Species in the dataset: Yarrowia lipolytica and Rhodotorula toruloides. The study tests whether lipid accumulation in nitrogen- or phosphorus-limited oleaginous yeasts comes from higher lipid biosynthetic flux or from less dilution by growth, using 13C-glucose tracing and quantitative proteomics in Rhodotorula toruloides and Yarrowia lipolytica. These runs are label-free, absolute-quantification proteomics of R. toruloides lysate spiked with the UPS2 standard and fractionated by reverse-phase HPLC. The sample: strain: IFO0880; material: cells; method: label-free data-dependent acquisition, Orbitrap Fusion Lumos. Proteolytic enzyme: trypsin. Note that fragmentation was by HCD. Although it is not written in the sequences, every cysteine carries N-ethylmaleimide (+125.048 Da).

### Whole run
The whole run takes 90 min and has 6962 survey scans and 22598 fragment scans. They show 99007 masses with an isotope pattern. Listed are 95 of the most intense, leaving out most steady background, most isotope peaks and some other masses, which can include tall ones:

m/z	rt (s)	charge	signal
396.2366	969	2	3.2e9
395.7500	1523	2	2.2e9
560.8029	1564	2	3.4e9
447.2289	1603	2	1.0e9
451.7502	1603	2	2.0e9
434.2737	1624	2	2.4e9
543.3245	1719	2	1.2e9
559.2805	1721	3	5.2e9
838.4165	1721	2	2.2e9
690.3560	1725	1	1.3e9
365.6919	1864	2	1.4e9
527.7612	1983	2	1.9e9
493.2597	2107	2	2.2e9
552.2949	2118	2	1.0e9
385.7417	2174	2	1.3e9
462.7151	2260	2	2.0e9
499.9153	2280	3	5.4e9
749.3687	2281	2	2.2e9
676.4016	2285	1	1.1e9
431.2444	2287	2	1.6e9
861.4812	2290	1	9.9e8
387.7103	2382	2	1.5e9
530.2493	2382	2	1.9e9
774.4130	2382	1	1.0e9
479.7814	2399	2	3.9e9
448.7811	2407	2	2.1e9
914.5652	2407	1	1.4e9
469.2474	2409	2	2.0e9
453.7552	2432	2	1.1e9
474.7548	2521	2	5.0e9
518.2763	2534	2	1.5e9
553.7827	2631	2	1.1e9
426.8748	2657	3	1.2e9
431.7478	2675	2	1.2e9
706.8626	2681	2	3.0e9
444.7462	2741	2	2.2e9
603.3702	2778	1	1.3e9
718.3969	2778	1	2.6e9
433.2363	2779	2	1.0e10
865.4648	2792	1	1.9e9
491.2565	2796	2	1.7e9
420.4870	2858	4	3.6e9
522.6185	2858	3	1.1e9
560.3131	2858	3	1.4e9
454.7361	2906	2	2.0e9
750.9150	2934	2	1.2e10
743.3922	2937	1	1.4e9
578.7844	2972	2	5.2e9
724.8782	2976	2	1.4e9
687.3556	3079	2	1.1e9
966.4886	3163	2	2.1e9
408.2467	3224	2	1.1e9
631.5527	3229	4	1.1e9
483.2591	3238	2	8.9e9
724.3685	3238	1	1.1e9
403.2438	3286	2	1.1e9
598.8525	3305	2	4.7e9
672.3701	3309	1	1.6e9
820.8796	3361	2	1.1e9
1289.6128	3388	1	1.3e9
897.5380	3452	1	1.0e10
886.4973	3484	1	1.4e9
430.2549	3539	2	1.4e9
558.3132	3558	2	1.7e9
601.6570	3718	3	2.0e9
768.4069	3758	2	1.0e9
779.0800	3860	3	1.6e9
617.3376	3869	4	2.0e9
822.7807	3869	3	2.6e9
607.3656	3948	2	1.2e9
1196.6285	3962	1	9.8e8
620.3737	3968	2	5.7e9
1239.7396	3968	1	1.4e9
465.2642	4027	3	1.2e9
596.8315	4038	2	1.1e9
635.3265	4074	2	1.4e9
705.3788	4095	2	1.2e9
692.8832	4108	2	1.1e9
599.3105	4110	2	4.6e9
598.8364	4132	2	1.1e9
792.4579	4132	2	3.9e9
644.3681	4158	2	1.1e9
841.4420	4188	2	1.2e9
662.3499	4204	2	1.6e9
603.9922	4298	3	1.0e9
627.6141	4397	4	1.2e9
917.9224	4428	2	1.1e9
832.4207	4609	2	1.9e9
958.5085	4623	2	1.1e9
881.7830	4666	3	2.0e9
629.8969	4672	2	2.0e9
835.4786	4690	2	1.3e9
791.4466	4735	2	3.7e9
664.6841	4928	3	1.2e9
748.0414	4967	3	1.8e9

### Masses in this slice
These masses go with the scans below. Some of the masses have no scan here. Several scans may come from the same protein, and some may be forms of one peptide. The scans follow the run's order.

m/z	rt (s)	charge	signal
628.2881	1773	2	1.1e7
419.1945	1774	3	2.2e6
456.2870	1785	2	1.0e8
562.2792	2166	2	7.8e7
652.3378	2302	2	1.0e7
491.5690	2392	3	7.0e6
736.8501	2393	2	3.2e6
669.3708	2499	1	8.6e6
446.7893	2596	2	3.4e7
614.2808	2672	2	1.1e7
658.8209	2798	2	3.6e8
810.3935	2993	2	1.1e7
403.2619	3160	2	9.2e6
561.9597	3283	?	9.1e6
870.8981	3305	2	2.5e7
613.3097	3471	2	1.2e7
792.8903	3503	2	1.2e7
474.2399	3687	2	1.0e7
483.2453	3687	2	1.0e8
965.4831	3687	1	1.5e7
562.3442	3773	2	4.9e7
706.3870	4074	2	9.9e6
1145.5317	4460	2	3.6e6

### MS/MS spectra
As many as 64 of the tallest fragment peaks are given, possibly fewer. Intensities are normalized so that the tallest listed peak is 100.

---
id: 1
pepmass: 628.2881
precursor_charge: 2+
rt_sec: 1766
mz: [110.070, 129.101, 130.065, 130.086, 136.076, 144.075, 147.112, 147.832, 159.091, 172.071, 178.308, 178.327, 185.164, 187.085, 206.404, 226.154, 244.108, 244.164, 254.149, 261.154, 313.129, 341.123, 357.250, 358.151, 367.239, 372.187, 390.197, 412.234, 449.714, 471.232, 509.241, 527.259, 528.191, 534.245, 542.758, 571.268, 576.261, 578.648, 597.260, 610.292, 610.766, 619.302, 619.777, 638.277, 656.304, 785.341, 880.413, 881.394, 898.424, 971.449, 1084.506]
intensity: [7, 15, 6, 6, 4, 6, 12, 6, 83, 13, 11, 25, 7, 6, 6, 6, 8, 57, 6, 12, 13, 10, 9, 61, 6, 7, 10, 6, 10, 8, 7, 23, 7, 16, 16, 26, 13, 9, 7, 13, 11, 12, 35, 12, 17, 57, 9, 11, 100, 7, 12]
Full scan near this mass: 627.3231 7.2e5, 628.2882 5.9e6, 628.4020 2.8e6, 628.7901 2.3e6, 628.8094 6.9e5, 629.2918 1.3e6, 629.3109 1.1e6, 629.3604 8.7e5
Candidate peptides:
* NGWLEEHENK (0.99)
Fragment assignments: 898.42 is y7; 159.09 is immonium W; 358.15 is b3; 785.34 is y6; 619.78 is precursor-17^2; 571.27 is y9^2; 527.26 is y4; 656.30 is y5; 534.25 is y8-17^2; 542.76 is y8^2; 129.10 is y1-18; 172.07 is b2; 638.28 is y5-18; 147.11 is y1; 261.15 is y2; 1084.51 is y8; 881.39 is y7-17; 390.20 is y3; 341.12 is b3-17; 449.71 is y7^2; 880.41 is y7-18; 244.11 is int(GW); 471.23 is b4; 110.07 is immonium H; 509.24 is y4-18; 372.19 is y3-18; 144.08 is a2; 130.09 is y1-17

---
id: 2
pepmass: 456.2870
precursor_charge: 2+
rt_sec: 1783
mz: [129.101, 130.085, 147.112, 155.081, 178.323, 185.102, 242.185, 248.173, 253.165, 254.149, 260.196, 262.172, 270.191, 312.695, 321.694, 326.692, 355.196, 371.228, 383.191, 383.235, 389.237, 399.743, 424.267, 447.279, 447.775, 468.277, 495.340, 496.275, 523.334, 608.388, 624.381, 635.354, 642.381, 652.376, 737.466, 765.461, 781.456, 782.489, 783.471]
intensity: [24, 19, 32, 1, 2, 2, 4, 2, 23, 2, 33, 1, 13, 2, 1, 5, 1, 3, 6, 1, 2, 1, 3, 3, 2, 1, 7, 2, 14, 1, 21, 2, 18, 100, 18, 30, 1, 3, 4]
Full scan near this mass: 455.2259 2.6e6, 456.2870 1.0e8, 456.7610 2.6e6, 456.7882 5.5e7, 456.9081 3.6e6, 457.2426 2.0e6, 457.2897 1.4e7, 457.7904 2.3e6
Candidate peptides:
* IRPGVELK (0.99)
Fragment assignments: 652.38 is b6; 260.20 is y2; 147.11 is y1; 765.46 is b7; 129.10 is y1-18; 253.17 is b2-17; 624.38 is a6; 130.09 is y1-17; 737.47 is a7; 642.38 is y6; 523.33 is b5; 270.19 is b2; 495.34 is a5; 383.19 is int(PGVE); 326.69 is b6^2; 242.19 is y2-18; 371.23 is y3-18; 447.28 is precursor-18^2; 424.27 is b4; 254.15 is int(PGV); 447.78 is precursor-17^2; 496.28 is int(PGVEL); 389.24 is y3; 635.35 is b6-17; 399.74 is y7^2; 781.46 is y7-17; 155.08 is int(PG); 383.24 is b7^2; 262.17 is b5^2; 321.69 is y6^2

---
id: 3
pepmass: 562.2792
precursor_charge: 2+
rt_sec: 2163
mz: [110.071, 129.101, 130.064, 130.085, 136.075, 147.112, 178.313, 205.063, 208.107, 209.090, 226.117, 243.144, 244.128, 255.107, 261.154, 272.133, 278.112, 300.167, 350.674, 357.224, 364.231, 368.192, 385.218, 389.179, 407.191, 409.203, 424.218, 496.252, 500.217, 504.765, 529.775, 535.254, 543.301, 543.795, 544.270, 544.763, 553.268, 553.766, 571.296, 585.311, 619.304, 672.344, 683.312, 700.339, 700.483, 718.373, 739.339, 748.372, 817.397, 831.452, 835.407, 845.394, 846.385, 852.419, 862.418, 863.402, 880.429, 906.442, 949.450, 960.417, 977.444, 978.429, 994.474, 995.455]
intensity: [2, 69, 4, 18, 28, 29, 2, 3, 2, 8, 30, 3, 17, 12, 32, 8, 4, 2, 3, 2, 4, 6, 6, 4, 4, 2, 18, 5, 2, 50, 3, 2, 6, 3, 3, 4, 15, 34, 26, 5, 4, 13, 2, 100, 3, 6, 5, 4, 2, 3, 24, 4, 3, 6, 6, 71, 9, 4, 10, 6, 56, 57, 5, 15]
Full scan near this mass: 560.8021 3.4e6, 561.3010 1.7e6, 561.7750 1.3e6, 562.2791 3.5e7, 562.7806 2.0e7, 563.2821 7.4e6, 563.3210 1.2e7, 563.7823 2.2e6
Candidate peptides:
* DRLWEYNK (0.99)
Fragment assignments: 700.34 is b5; 863.40 is b6; 129.10 is y1-18; 977.44 is b7; 504.77 is y7^2; 553.77 is precursor-17^2; 261.15 is y2; 147.11 is y1; 136.08 is immonium Y; 571.30 is b4; 835.41 is a6; 424.22 is y3; 130.09 is y1-17; 244.13 is y2-17; 672.34 is a5; 255.11 is b2-17; 949.45 is a7; 272.13 is b2; 385.22 is b3; 960.42 is b7-17; 852.42 is y6; 543.30 is a4; 368.19 is b3-17; 739.34 is y5; 496.25 is y7-17^2; 585.31 is int(RLWE); 407.19 is y3-17; 845.39 is b6-18; 278.11 is int(YN); 243.14 is y2-18; 350.67 is b5^2; 357.22 is a3; 535.25 is y4-18; 683.31 is b5-17

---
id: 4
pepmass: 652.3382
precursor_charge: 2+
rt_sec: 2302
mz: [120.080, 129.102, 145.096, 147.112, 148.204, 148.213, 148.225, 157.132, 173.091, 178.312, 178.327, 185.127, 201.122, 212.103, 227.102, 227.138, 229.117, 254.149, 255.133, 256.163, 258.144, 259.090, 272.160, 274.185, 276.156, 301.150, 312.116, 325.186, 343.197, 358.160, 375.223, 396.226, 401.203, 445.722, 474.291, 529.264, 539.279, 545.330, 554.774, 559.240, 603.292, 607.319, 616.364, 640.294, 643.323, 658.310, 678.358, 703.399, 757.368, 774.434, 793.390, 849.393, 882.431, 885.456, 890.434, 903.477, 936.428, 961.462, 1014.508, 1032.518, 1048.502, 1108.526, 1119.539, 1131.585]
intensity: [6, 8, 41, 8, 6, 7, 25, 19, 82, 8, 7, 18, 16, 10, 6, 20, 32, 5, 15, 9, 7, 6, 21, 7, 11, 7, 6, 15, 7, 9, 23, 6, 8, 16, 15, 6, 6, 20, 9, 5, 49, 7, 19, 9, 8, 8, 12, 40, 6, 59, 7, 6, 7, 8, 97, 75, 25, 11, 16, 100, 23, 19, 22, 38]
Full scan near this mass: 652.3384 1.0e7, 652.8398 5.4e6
Candidate peptides:
* TAVEEASAAVVEK (0.99)
Fragment assignments: 1032.52 is y10; 173.09 is b2; 903.48 is y9; 774.43 is y8; 145.10 is a2; 703.40 is y7; 1131.59 is y11; 229.12 is int(VE); 375.22 is y3; 272.16 is b3; 545.33 is y5; 616.36 is y6; 1014.51 is y10-18; 201.12 is int(VE-28); 474.29 is y4; 276.16 is y2; 358.16 is int(VEE); 401.20 is b4; 129.10 is y1-18; 147.11 is y1; 301.15 is int(ASAA); 258.14 is y2-18; 343.20 is y7-18^2; 259.09 is int(EE); 254.15 is b3-18

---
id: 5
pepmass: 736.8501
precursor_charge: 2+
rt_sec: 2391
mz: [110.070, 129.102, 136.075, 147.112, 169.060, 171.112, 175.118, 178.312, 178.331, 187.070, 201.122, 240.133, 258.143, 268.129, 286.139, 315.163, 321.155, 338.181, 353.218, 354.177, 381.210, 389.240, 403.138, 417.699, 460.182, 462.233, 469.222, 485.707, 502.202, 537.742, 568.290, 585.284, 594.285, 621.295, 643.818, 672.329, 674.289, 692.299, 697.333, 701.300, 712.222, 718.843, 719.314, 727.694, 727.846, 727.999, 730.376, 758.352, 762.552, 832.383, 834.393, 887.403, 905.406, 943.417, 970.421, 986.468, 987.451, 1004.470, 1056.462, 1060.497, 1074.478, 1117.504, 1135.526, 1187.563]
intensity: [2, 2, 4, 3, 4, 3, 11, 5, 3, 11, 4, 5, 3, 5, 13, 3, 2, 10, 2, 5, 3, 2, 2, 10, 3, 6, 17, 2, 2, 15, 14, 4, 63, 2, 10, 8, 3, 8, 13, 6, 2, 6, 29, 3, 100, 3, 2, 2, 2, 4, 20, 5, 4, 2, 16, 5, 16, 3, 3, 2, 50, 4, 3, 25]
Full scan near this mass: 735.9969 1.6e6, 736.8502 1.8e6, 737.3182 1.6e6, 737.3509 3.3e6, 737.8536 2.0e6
Candidate peptides:
* EGVLSH[+15.9949]HEVMYR (0.99)
Fragment assignments: 727.85 is precursor-18^2; 594.29 is y9^2; 1074.48 is y8; 1187.56 is y9; 834.39 is y6; 469.22 is y3; 970.42 is y7-17; 987.45 is y7; 537.74 is y8^2; 568.29 is y4; 697.33 is y5; 286.14 is b3; 187.07 is b2; 175.12 is y1; 417.70 is y6^2; 338.18 is y2; 643.82 is y10^2; 672.33 is y11^2; 986.47 is b9-18; 354.18 is int(LSH[+15.9949]); 887.40 is b8-18; 268.13 is b3-18; 585.28 is y9-18^2; 169.06 is b2-18; 905.41 is b8; 1117.50 is b10-18; 136.08 is immonium Y; 201.12 is int(LS); 258.14 is a3; 1056.46 is y8-18; 1135.53 is b10; 1004.47 is b9; 381.21 is b4-18; 758.35 is b7-18; 321.16 is y2-17; 110.07 is immonium H; 621.30 is b6-18

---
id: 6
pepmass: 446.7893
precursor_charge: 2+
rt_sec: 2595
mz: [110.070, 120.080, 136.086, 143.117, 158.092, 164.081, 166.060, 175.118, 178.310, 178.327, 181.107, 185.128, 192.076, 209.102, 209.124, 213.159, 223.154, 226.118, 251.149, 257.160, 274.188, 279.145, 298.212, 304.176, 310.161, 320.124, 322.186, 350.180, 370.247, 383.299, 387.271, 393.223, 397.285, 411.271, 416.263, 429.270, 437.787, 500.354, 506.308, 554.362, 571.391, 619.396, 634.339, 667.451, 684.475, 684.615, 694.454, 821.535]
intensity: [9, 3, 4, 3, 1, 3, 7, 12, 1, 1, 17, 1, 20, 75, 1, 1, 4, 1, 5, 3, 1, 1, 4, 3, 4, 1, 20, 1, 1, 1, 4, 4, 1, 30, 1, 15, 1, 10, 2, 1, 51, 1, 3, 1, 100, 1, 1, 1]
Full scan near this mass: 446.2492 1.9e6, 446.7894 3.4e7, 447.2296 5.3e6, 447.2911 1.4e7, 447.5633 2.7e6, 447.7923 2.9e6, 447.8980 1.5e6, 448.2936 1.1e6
Candidate peptides:
* AHLALIVR (0.75)
* AHLAIIVR (0.20)
The sequence fits with Ile and with Leu.
Fragment assignments under the best match: 684.48 is y6; 209.10 is b2; 571.39 is y5; 411.27 is y7^2; 322.19 is b3; 181.11 is a2; 175.12 is y1; 500.35 is y4; 110.07 is immonium H; 251.15 is int(HL); 298.21 is int(LAL); 223.15 is int(HL-28); 387.27 is y3; 393.22 is b4; 257.16 is y2-17; 304.18 is b3-18; 506.31 is b5; 370.25 is y3-17; 185.13 is int(LA); 667.45 is y6-17; 158.09 is y1-17; 437.79 is precursor-18^2; 821.54 is y7; 213.16 is int(IV); 554.36 is y5-17; 274.19 is y2; 619.40 is b6

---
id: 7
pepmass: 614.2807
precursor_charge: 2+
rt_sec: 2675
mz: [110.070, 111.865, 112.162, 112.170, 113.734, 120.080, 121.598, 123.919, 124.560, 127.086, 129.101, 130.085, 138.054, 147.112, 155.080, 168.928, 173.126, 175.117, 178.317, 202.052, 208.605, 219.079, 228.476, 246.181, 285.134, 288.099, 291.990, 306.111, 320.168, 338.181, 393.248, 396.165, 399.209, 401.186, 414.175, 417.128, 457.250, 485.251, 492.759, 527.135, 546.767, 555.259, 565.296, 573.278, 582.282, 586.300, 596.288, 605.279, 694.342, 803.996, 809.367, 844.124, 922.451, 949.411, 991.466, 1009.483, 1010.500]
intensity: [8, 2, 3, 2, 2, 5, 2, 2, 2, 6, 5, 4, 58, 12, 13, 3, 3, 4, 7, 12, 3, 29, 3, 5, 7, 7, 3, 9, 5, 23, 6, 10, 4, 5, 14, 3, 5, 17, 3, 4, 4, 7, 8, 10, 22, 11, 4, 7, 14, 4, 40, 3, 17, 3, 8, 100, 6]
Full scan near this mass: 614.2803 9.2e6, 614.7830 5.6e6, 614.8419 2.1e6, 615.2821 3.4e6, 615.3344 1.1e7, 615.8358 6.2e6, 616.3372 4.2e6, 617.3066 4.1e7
Candidate peptides:
* AM[+15.9949]SLDEGDFVK (0.99)
Fragment assignments: 1009.48 is y9; 809.37 is y7; 219.08 is b2; 582.28 is precursor-64^2; 922.45 is y8; 694.34 is y6; 155.08 is b2-64; 147.11 is y1; 306.11 is b3; 565.30 is y5; 991.47 is y9-18; 288.10 is b3-18; 605.28 is precursor-18^2; 393.25 is y3; 129.10 is y1-18; 120.08 is immonium F; 246.18 is y2; 401.19 is b4-18; 130.09 is y1-17; 417.13 is int(DEGD)

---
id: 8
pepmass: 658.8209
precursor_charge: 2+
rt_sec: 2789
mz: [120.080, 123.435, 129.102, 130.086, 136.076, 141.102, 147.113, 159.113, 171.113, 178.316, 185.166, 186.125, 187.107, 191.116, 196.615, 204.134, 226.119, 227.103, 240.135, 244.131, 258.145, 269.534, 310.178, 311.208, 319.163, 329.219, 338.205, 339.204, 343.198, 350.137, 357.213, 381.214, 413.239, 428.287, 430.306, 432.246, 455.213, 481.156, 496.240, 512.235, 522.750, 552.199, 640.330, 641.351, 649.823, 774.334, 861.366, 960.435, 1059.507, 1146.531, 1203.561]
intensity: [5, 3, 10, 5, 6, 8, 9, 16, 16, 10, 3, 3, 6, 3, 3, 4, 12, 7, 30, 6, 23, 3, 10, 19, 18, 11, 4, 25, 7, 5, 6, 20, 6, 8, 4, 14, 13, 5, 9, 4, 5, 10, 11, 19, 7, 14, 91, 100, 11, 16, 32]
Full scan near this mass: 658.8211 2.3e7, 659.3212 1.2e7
Candidate peptides:
* LGSVVSDYDAYK (0.99)
Fragment assignments: 960.44 is y8; 861.37 is y7; 1203.56 is y11; 240.14 is b3-18; 339.20 is b4-18; 258.15 is b3; 381.21 is y3; 159.11 is int(SV-28); 1146.53 is y10; 171.11 is b2; 774.33 is y6; 226.12 is int(GSV-18); 1059.51 is y9; 640.33 is b7-18; 329.22 is a4; 129.10 is y1-18; 310.18 is y2; 147.11 is y1; 496.24 is y4; 649.82 is precursor-18^2; 343.20 is int(GSVV); 136.08 is immonium Y; 357.21 is b4; 244.13 is int(GSV); 187.11 is int(SV); 130.09 is y1-17; 350.14 is int(YDA); 481.16 is int(SDYD)

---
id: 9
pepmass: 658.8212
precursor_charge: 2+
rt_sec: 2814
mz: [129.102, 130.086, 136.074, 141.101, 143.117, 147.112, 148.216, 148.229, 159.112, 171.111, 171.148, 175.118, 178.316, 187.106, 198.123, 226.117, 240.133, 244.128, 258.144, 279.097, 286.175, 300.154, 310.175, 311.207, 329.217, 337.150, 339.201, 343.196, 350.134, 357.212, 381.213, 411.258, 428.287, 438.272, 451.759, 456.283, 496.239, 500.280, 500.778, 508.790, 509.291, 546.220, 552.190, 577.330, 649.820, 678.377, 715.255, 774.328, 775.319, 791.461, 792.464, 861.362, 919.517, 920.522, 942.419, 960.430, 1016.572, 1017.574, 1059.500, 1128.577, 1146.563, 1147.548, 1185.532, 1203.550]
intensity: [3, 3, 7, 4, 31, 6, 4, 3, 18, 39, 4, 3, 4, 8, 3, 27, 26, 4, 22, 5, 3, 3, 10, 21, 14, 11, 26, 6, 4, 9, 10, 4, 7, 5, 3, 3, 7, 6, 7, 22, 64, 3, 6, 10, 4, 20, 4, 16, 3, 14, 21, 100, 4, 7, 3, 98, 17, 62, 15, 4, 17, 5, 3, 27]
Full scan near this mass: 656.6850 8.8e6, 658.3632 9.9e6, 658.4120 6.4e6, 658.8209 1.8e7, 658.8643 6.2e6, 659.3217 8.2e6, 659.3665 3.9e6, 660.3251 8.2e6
The same precursor as scan 8 and at about the same time. Shared peaks include scan 8's y2, y3, y4, y6, y7, y8, y9 and y11.
Candidate peptides:
* LGSVVSDYDAYK (0.99)
Fragment assignments: 861.36 is y7; 960.43 is y8; 171.11 is b2; 143.12 is a2; 1203.55 is y11; 226.12 is int(GSV-18); 240.13 is b3-18; 339.20 is b4-18; 258.14 is b3; 159.11 is int(SV-28); 774.33 is y6; 1059.50 is y9; 329.22 is a4; 381.21 is y3; 310.18 is y2; 357.21 is b4; 187.11 is int(SV); 428.29 is a5; 496.24 is y4; 136.07 is immonium Y; 343.20 is int(GSVV); 147.11 is y1; 438.27 is b5-18; 279.10 is int(DY); 350.13 is int(YDA); 649.82 is precursor-18^2; 244.13 is int(GSV); 129.10 is y1-18; 942.42 is y8-18; 286.18 is int(SVV); 130.09 is y1-17; 1185.53 is y11-18; 456.28 is b5

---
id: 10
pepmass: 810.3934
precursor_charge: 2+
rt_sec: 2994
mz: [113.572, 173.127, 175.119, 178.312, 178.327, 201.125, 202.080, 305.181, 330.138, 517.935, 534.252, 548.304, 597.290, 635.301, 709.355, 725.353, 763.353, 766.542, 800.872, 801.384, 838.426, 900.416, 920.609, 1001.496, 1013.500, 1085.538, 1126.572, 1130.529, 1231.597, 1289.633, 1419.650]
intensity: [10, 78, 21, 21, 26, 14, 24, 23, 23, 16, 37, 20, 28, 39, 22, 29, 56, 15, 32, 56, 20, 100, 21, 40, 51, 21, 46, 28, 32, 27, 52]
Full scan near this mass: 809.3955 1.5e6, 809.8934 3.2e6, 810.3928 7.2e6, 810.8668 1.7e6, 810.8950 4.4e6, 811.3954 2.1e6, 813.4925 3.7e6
Candidate peptides:
* SISTTEYLQYEGTK (0.99)
Fragment assignments: 173.13 is a2; 801.38 is precursor-18^2; 1419.65 is y12; 1001.50 is y8; 1231.60 is y10; 725.35 is y6; 597.29 is y5; 1130.53 is y9; 305.18 is y3; 838.43 is y7; 201.13 is b2

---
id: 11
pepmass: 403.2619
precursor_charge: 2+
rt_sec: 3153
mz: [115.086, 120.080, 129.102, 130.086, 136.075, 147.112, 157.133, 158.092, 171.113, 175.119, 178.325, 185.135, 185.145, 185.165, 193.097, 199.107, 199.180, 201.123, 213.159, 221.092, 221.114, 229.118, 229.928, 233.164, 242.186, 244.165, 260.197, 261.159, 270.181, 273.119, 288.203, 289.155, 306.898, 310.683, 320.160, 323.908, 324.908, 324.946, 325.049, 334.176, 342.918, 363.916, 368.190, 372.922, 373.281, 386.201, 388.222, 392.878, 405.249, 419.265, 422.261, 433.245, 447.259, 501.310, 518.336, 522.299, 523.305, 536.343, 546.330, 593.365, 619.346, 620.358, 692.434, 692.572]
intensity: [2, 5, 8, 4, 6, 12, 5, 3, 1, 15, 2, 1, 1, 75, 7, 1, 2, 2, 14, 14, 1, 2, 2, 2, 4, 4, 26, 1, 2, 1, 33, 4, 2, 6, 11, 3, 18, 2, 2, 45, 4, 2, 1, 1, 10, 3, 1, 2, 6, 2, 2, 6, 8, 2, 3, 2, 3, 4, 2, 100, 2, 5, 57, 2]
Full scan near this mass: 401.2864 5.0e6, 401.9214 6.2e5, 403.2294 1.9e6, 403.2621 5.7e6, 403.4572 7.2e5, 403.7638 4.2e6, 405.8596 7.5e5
Candidate peptides:
* IVGYLLK (0.95)
Fragment assignments: 593.37 is y5; 185.17 is a2; 692.43 is y6; 334.18 is int(GYL); 260.20 is y2; 221.09 is int(GY); 213.16 is b2; 147.11 is y1; 320.16 is int(VGY); 373.28 is y3; 447.26 is int(GYLL); 129.10 is y1-18; 193.10 is int(GY-28); 433.25 is b4; 136.08 is immonium Y; 405.25 is a4; 130.09 is y1-17; 536.34 is y4; 242.19 is a3; 518.34 is y4-18; 270.18 is b3; 546.33 is b5

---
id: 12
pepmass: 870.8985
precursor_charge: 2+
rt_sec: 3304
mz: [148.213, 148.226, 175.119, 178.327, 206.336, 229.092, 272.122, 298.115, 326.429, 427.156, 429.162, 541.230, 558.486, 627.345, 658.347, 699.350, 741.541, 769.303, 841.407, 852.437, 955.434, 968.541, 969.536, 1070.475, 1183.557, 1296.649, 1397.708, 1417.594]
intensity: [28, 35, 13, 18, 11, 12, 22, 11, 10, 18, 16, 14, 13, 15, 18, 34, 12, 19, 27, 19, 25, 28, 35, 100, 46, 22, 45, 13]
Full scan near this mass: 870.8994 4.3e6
Candidate peptides:
* NNSELLN[+0.9840]NFGNYANR (0.85)
* NNSELLNN[+0.9840]FGNYANR (0.10)
The peaks do not settle the modification site.
Fragment assignments under the best match: 1070.48 is y9; 1183.56 is y10; 841.41 is y7; 955.43 is y8; 1296.65 is y11; 427.16 is b4-18; 541.23 is b5-17; 175.12 is y1; 229.09 is b2; 298.12 is b3-18

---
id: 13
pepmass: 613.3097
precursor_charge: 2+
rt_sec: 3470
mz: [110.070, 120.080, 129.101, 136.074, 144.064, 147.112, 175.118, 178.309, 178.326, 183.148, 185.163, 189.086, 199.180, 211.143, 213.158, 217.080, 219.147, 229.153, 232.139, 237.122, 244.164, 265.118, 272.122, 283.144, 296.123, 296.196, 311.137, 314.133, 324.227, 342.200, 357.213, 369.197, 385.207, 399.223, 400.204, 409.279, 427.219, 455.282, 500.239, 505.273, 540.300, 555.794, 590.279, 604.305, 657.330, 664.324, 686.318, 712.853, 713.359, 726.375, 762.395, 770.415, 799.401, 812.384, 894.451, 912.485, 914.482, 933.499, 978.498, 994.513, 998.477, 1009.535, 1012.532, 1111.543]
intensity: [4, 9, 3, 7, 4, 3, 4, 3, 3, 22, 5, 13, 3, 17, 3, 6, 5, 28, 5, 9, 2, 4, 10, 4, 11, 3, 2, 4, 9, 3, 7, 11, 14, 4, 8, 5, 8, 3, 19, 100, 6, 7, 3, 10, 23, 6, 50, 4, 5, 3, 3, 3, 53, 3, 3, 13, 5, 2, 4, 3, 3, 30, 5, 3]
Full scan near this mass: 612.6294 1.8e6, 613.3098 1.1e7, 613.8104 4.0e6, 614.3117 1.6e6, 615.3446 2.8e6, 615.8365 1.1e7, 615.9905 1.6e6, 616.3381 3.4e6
Candidate peptides:
* DTPILWMHGR (0.99)
Fragment assignments: 505.27 is y8^2; 799.40 is y6; 686.32 is y5; 1009.54 is y8; 183.15 is int(PI-28); 500.24 is y4; 211.14 is int(PI); 912.49 is y7; 189.09 is a2; 369.20 is y3; 296.12 is b3-18; 604.31 is precursor-18^2; 324.23 is int(PIL); 400.20 is y6^2; 427.22 is b4; 555.79 is y9^2; 217.08 is b2; 540.30 is b5; 232.14 is y2; 399.22 is a4; 110.07 is immonium H; 175.12 is y1; 314.13 is b3; 726.38 is b6

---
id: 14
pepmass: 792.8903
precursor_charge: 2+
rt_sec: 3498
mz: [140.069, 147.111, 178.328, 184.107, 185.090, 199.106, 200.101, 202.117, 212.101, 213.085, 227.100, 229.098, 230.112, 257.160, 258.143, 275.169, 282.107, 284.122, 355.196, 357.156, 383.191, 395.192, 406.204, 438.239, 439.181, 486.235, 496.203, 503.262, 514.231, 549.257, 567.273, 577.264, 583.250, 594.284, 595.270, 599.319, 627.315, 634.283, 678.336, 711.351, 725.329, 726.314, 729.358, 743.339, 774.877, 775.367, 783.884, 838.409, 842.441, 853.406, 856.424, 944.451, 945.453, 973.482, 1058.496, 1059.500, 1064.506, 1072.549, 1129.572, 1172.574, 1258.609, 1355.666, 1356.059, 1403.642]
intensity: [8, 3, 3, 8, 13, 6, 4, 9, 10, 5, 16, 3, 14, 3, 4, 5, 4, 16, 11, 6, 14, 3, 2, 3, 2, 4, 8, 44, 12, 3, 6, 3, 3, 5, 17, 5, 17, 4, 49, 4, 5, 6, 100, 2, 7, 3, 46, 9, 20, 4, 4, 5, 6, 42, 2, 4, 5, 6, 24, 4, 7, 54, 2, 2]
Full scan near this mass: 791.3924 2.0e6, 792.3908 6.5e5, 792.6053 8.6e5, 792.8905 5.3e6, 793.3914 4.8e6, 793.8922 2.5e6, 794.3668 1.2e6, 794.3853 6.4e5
Candidate peptides:
* QTPEGVMIPEPMQK (0.99)
Fragment assignments: 729.36 is y6; 1355.67 is y12; 678.34 is y12^2; 783.88 is precursor-18^2; 503.26 is y4; 973.48 is y8; 1129.57 is y10; 842.44 is y7; 595.27 is b6-17; 627.32 is int(PEGVMI); 284.12 is int(PEG); 227.10 is int(PE); 383.19 is int(PEGV); 230.11 is b2; 514.23 is int(PEGVM); 212.10 is b2-18; 202.12 is a2; 838.41 is b8-18; 496.20 is b5-17; 1258.61 is y11; 1072.55 is y9; 357.16 is int(PMQ); 199.11 is int(TP); 726.31 is b7-17; 1064.51 is b10-18; 594.28 is b6-18; 213.09 is b2-17; 275.17 is y2; 725.33 is b7-18; 711.35 is y6-18; 856.42 is b8; 486.24 is y4-17; 258.14 is y2-17; 583.25 is int(PEPMQ); 147.11 is y1; 257.16 is y2-18; 229.10 is int(PM); 743.34 is b7; 439.18 is b4-17

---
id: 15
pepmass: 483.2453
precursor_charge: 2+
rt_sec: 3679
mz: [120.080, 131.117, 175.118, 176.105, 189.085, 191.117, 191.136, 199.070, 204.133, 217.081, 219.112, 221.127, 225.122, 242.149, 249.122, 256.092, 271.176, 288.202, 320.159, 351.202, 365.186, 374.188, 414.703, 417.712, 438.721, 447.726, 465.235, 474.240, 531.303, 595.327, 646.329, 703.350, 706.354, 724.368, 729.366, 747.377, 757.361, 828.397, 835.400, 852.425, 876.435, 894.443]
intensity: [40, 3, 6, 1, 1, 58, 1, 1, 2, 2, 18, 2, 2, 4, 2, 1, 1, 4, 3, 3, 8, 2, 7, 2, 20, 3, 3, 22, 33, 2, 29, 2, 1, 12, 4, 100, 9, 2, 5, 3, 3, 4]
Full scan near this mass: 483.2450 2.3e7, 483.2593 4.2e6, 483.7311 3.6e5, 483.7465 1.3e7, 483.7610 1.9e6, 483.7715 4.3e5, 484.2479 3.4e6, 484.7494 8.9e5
Candidate peptides:
* AFTDGWLR (0.99)
Fragment assignments: 747.38 is y6; 191.12 is a2; 120.08 is immonium F; 531.30 is y4; 646.33 is y5; 474.24 is precursor-18^2; 438.72 is y7-18^2; 219.11 is b2; 365.19 is y6-18^2; 175.12 is y1; 729.37 is y6-18; 288.20 is y2; 894.44 is y7; 320.16 is b3; 876.44 is y7-18; 447.73 is y7^2; 221.13 is int(FT-28); 249.12 is int(FT); 217.08 is int(TD); 374.19 is y6^2; 189.09 is int(TD-28); 271.18 is y2-17; 199.07 is int(TD-18)

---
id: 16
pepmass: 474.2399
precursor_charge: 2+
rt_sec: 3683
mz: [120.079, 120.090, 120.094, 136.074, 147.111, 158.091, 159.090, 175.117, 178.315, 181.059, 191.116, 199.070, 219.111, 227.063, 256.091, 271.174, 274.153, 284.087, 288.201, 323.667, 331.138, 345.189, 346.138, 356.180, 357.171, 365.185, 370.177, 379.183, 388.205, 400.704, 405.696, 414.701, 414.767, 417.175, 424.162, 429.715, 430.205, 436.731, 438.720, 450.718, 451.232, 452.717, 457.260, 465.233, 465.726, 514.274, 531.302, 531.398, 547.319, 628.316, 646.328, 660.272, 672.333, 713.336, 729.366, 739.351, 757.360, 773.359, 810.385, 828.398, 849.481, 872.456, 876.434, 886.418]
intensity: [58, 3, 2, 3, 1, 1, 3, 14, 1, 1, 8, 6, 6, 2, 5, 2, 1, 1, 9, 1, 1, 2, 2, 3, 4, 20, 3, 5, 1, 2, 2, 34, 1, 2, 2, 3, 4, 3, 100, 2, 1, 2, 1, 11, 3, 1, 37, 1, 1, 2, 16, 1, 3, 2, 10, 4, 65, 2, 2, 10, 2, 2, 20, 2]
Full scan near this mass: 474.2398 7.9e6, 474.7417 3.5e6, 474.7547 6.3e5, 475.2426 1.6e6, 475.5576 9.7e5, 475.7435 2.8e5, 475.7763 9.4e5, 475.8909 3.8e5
Against scan 15, the neutral mass is about 18.01 Da lighter. Shared peaks include scan 15's b2, y1, y2, y4 and y5. Moved by the same mass, divided by the ion's charge: scan 15's y6 to 729.37, y6^2 to 365.19, y7 to 876.43, y7^2 to 438.72.
Candidate peptides:
* AFT[-18.0106]DGWLR (0.90)
Fragment assignments: 438.72 is y7^2; 120.08 is immonium F; 531.30 is y4; 876.43 is y7; 365.19 is y6^2; 646.33 is y5; 175.12 is y1; 465.23 is precursor-18^2; 729.37 is y6; 288.20 is y2; 191.12 is a2; 219.11 is b2; 199.07 is int(T[-18.0106]D); 256.09 is int(T[-18.0106]DG); 430.21 is y7-17^2; 429.72 is y7-18^2; 159.09 is immonium W; 356.18 is y6-18^2; 465.73 is precursor-17^2; 271.17 is y2-17; 417.18 is b4; 773.36 is b7; 346.14 is int(FT[-18.0106]D); 628.32 is y5-18; 181.06 is int(T[-18.0106]D-18); 158.09 is y1-17; 660.27 is b6; 514.27 is y4-17; 274.15 is a3; 323.67 is y5^2

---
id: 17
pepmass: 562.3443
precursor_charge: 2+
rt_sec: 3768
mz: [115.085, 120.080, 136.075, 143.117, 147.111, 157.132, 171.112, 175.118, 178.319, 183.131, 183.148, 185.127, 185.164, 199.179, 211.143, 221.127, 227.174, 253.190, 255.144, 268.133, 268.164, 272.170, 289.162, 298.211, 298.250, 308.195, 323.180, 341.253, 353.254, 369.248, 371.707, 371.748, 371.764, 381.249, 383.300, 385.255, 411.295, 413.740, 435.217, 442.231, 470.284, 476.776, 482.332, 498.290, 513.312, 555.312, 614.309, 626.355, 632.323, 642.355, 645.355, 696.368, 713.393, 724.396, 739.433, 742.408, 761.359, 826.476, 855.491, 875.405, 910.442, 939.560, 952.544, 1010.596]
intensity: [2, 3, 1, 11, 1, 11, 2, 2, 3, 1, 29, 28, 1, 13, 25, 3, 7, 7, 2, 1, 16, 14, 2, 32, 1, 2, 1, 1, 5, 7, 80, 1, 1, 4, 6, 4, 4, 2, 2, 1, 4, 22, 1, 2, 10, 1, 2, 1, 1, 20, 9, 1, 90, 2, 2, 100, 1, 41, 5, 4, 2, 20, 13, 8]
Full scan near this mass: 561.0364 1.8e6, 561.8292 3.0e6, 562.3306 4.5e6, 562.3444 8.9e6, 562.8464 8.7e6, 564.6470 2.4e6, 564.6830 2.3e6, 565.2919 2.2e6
Candidate peptides:
* LALIAEQIPR (0.99)
Fragment assignments: 713.39 is y6; 826.48 is y7; 298.21 is b3; 183.15 is int(IP-28); 185.13 is b2; 211.14 is int(IP); 939.56 is y8; 642.36 is y5; 272.17 is y2; 199.18 is int(LI-28); 157.13 is a2; 513.31 is y4; 1010.60 is y9; 369.25 is int(ALIA); 227.17 is int(LI); 383.30 is a4; 470.28 is y8^2; 385.26 is y3; 411.30 is b4; 175.12 is y1; 255.14 is y2-17; 413.74 is y7^2; 739.43 is b7; 482.33 is b5; 442.23 is int(IAEQ); 696.37 is y6-17
Another precursor seems to contribute: GLPLPPIGSGSK/2 at m/z 561.83, with 147.11 is y1; 171.11 is b2; 268.16 is b3; 381.25 is b4; 435.22 is y5; 645.36 is y7; 742.41 is y8; 855.49 is y9; 952.54 is y10

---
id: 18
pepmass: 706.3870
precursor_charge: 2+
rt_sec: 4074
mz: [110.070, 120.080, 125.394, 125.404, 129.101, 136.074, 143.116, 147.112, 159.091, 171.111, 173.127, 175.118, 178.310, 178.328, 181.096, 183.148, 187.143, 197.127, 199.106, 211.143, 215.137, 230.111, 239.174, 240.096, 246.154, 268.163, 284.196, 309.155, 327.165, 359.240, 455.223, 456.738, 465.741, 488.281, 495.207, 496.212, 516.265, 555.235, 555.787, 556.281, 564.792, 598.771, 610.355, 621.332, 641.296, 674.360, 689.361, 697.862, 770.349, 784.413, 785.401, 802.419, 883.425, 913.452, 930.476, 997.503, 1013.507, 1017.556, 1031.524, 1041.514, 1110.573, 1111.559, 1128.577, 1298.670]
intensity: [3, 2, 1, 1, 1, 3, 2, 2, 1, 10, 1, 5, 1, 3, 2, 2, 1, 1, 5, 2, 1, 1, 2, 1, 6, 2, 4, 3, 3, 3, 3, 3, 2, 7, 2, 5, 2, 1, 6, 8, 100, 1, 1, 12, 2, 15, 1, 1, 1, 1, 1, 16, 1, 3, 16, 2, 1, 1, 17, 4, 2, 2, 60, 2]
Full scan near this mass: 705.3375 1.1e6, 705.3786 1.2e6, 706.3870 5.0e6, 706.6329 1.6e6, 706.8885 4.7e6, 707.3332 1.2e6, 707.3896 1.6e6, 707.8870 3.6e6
Candidate peptides:
* LGLPTQQWEIAR (0.99)
Fragment assignments: 564.79 is y9^2; 1128.58 is y9; 1031.52 is y8; 802.42 is y6; 930.48 is y7; 674.36 is y5; 621.33 is y10^2; 171.11 is b2; 556.28 is y9-17^2; 488.28 is y4; 246.15 is y2; 555.79 is y9-18^2; 175.12 is y1; 199.11 is int(PT); 284.20 is b3; 359.24 is y3; 455.22 is int(PTQQ); 456.74 is y7-18^2; 309.16 is int(PTQ-18); 327.17 is int(PTQ); 913.45 is y7-17; 516.27 is y8^2; 1110.57 is y9-18; 465.74 is y7^2; 1298.67 is y11; 183.15 is int(LP-28); 181.10 is int(PT-18); 143.12 is a2; 268.16 is int(GLP); 211.14 is int(LP); 1111.56 is y9-17; 784.41 is y6-18; 1013.51 is y8-18; 230.11 is int(TQ); 770.35 is int(PTQQWE); 159.09 is immonium W; 610.36 is b6

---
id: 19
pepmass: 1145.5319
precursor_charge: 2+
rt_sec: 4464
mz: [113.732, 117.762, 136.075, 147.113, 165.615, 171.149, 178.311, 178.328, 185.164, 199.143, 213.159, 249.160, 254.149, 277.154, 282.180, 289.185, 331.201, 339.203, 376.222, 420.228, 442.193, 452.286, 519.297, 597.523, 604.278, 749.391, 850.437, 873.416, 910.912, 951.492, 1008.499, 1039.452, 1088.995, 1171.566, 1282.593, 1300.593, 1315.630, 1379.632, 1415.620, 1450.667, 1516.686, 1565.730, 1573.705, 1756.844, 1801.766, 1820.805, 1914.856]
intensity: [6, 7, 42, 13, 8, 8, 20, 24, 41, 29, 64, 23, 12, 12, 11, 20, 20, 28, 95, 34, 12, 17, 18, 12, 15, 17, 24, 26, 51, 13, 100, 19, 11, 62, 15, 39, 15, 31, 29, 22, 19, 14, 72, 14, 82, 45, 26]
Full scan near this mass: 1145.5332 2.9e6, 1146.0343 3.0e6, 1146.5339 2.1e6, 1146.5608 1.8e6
Candidate peptides:
* VLYICGTDEYGTTTEVMAAK (0.99)
Fragment assignments: 1008.50 is y10; 376.22 is b3; 1801.77 is y16; 1573.71 is y15; 213.16 is b2; 1171.57 is y11; 136.08 is immonium Y; 185.16 is a2; 1300.59 is y12; 420.23 is y4; 1415.62 is y13; 1914.86 is y17; 850.44 is y8; 249.16 is int(LY-28); 289.19 is y3; 1039.45 is y18^2; 1516.69 is y14; 519.30 is y5; 749.39 is y7; 1282.59 is y12-18; 951.49 is y9; 147.11 is y1; 277.15 is int(LY)

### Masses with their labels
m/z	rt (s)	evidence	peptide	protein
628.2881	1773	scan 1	NGWLEEHENK	methionine--tRNA ligase (A0A0K3CBL9)
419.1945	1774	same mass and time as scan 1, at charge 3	NGWLEEHENK	methionine--tRNA ligase (A0A0K3CBL9)
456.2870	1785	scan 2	IRPGVELK	methionine--tRNA ligase (A0A0K3CBL9)
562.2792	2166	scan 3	DRLWEYNK	RNA binding protein (A0A2T0AGK1)
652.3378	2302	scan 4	TAVEEASAAVVEK	RNA binding protein (A0A2T0AGK1)
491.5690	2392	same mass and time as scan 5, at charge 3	EGVLSH[+15.9949]HEVMYR	serine--tRNA ligase (A0A061B197)
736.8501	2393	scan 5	EGVLSH[+15.9949]HEVMYR	serine--tRNA ligase (A0A061B197)
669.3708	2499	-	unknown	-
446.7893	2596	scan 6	AHLALIVR (I or L uncertain)	RNA binding protein (A0A2T0AGK1)
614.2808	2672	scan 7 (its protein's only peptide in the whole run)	AM[+15.9949]SLDEGDFVK	BY PROTMAP: gi|472580523|gb|EMS18315.1| endoplasmic reticulum protein [Rhodosporidium toruloides NP11] gi|647401908|emb|CDR48263.1| RHTO0S16e04808g1_1 [Rhodosporidium toruloides] (A0A0K3CGP4) (rests on one peptide)
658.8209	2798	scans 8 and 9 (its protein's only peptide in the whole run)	LGSVVSDYDAYK	ATP synthase mitochondrial F1 complex assembly factor 2 (A0A2T0A6U4) (rests on one peptide)
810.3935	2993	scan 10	SISTTEYLQYEGTK	methionine--tRNA ligase (A0A0K3CBL9)
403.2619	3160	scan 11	IVGYLLK	RNA binding protein (A0A2T0AGK1)
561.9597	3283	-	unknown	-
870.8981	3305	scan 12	NNSELLN[+0.9840]NFGNYANR (site uncertain)	methionine--tRNA ligase (A0A0K3CBL9)
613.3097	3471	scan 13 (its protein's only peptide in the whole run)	DTPILWMHGR	Acyl-protein thioesterase 1 (A0A2T0A0C7) (rests on one peptide)
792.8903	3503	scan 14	QTPEGVMIPEPMQK	serine--tRNA ligase (A0A061B197)
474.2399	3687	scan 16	AFT[-18.0106]DGWLR	methionine--tRNA ligase (A0A0K3CBL9)
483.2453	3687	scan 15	AFTDGWLR	methionine--tRNA ligase (A0A0K3CBL9)
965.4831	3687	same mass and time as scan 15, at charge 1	AFTDGWLR	methionine--tRNA ligase (A0A0K3CBL9)
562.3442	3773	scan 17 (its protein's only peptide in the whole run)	LALIAEQIPR	Alpha/Beta hydrolase fold (A0A0K3CUN3) (rests on one peptide)
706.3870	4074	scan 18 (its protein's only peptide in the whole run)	LGLPTQQWEIAR	Regulator of chromosome condensation 1/beta-lactamase-inhibitor protein II (A0A0K3C676) (rests on one peptide)
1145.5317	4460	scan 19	VLYICGTDEYGTTTEVMAAK	methionine--tRNA ligase (A0A0K3CBL9)

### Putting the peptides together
- Scans 1, 2, 10, 12, 15, 16 and 19: 6 peptides of methionine--tRNA ligase (FGENESH: predicted gene_3.344, A0A0K3CBL9). These scans cover residues 17-24, 82-101, 153-162, 258-265, 364-377 and 426-440 of its 710 residues.
- Scans 3, 4, 6 and 11: 4 peptides of RNA binding protein (AAT19DRAFT_12557, A0A2T0AGK1). These scans cover residues 225-232, 589-596, 758-764 and 994-1006 of its 1041 residues.
- Scans 5 and 14: 2 peptides of serine--tRNA ligase (RHTO0S_05e07316g, A0A061B197). These scans cover residues 164-175 and 437-450 of its 477 residues.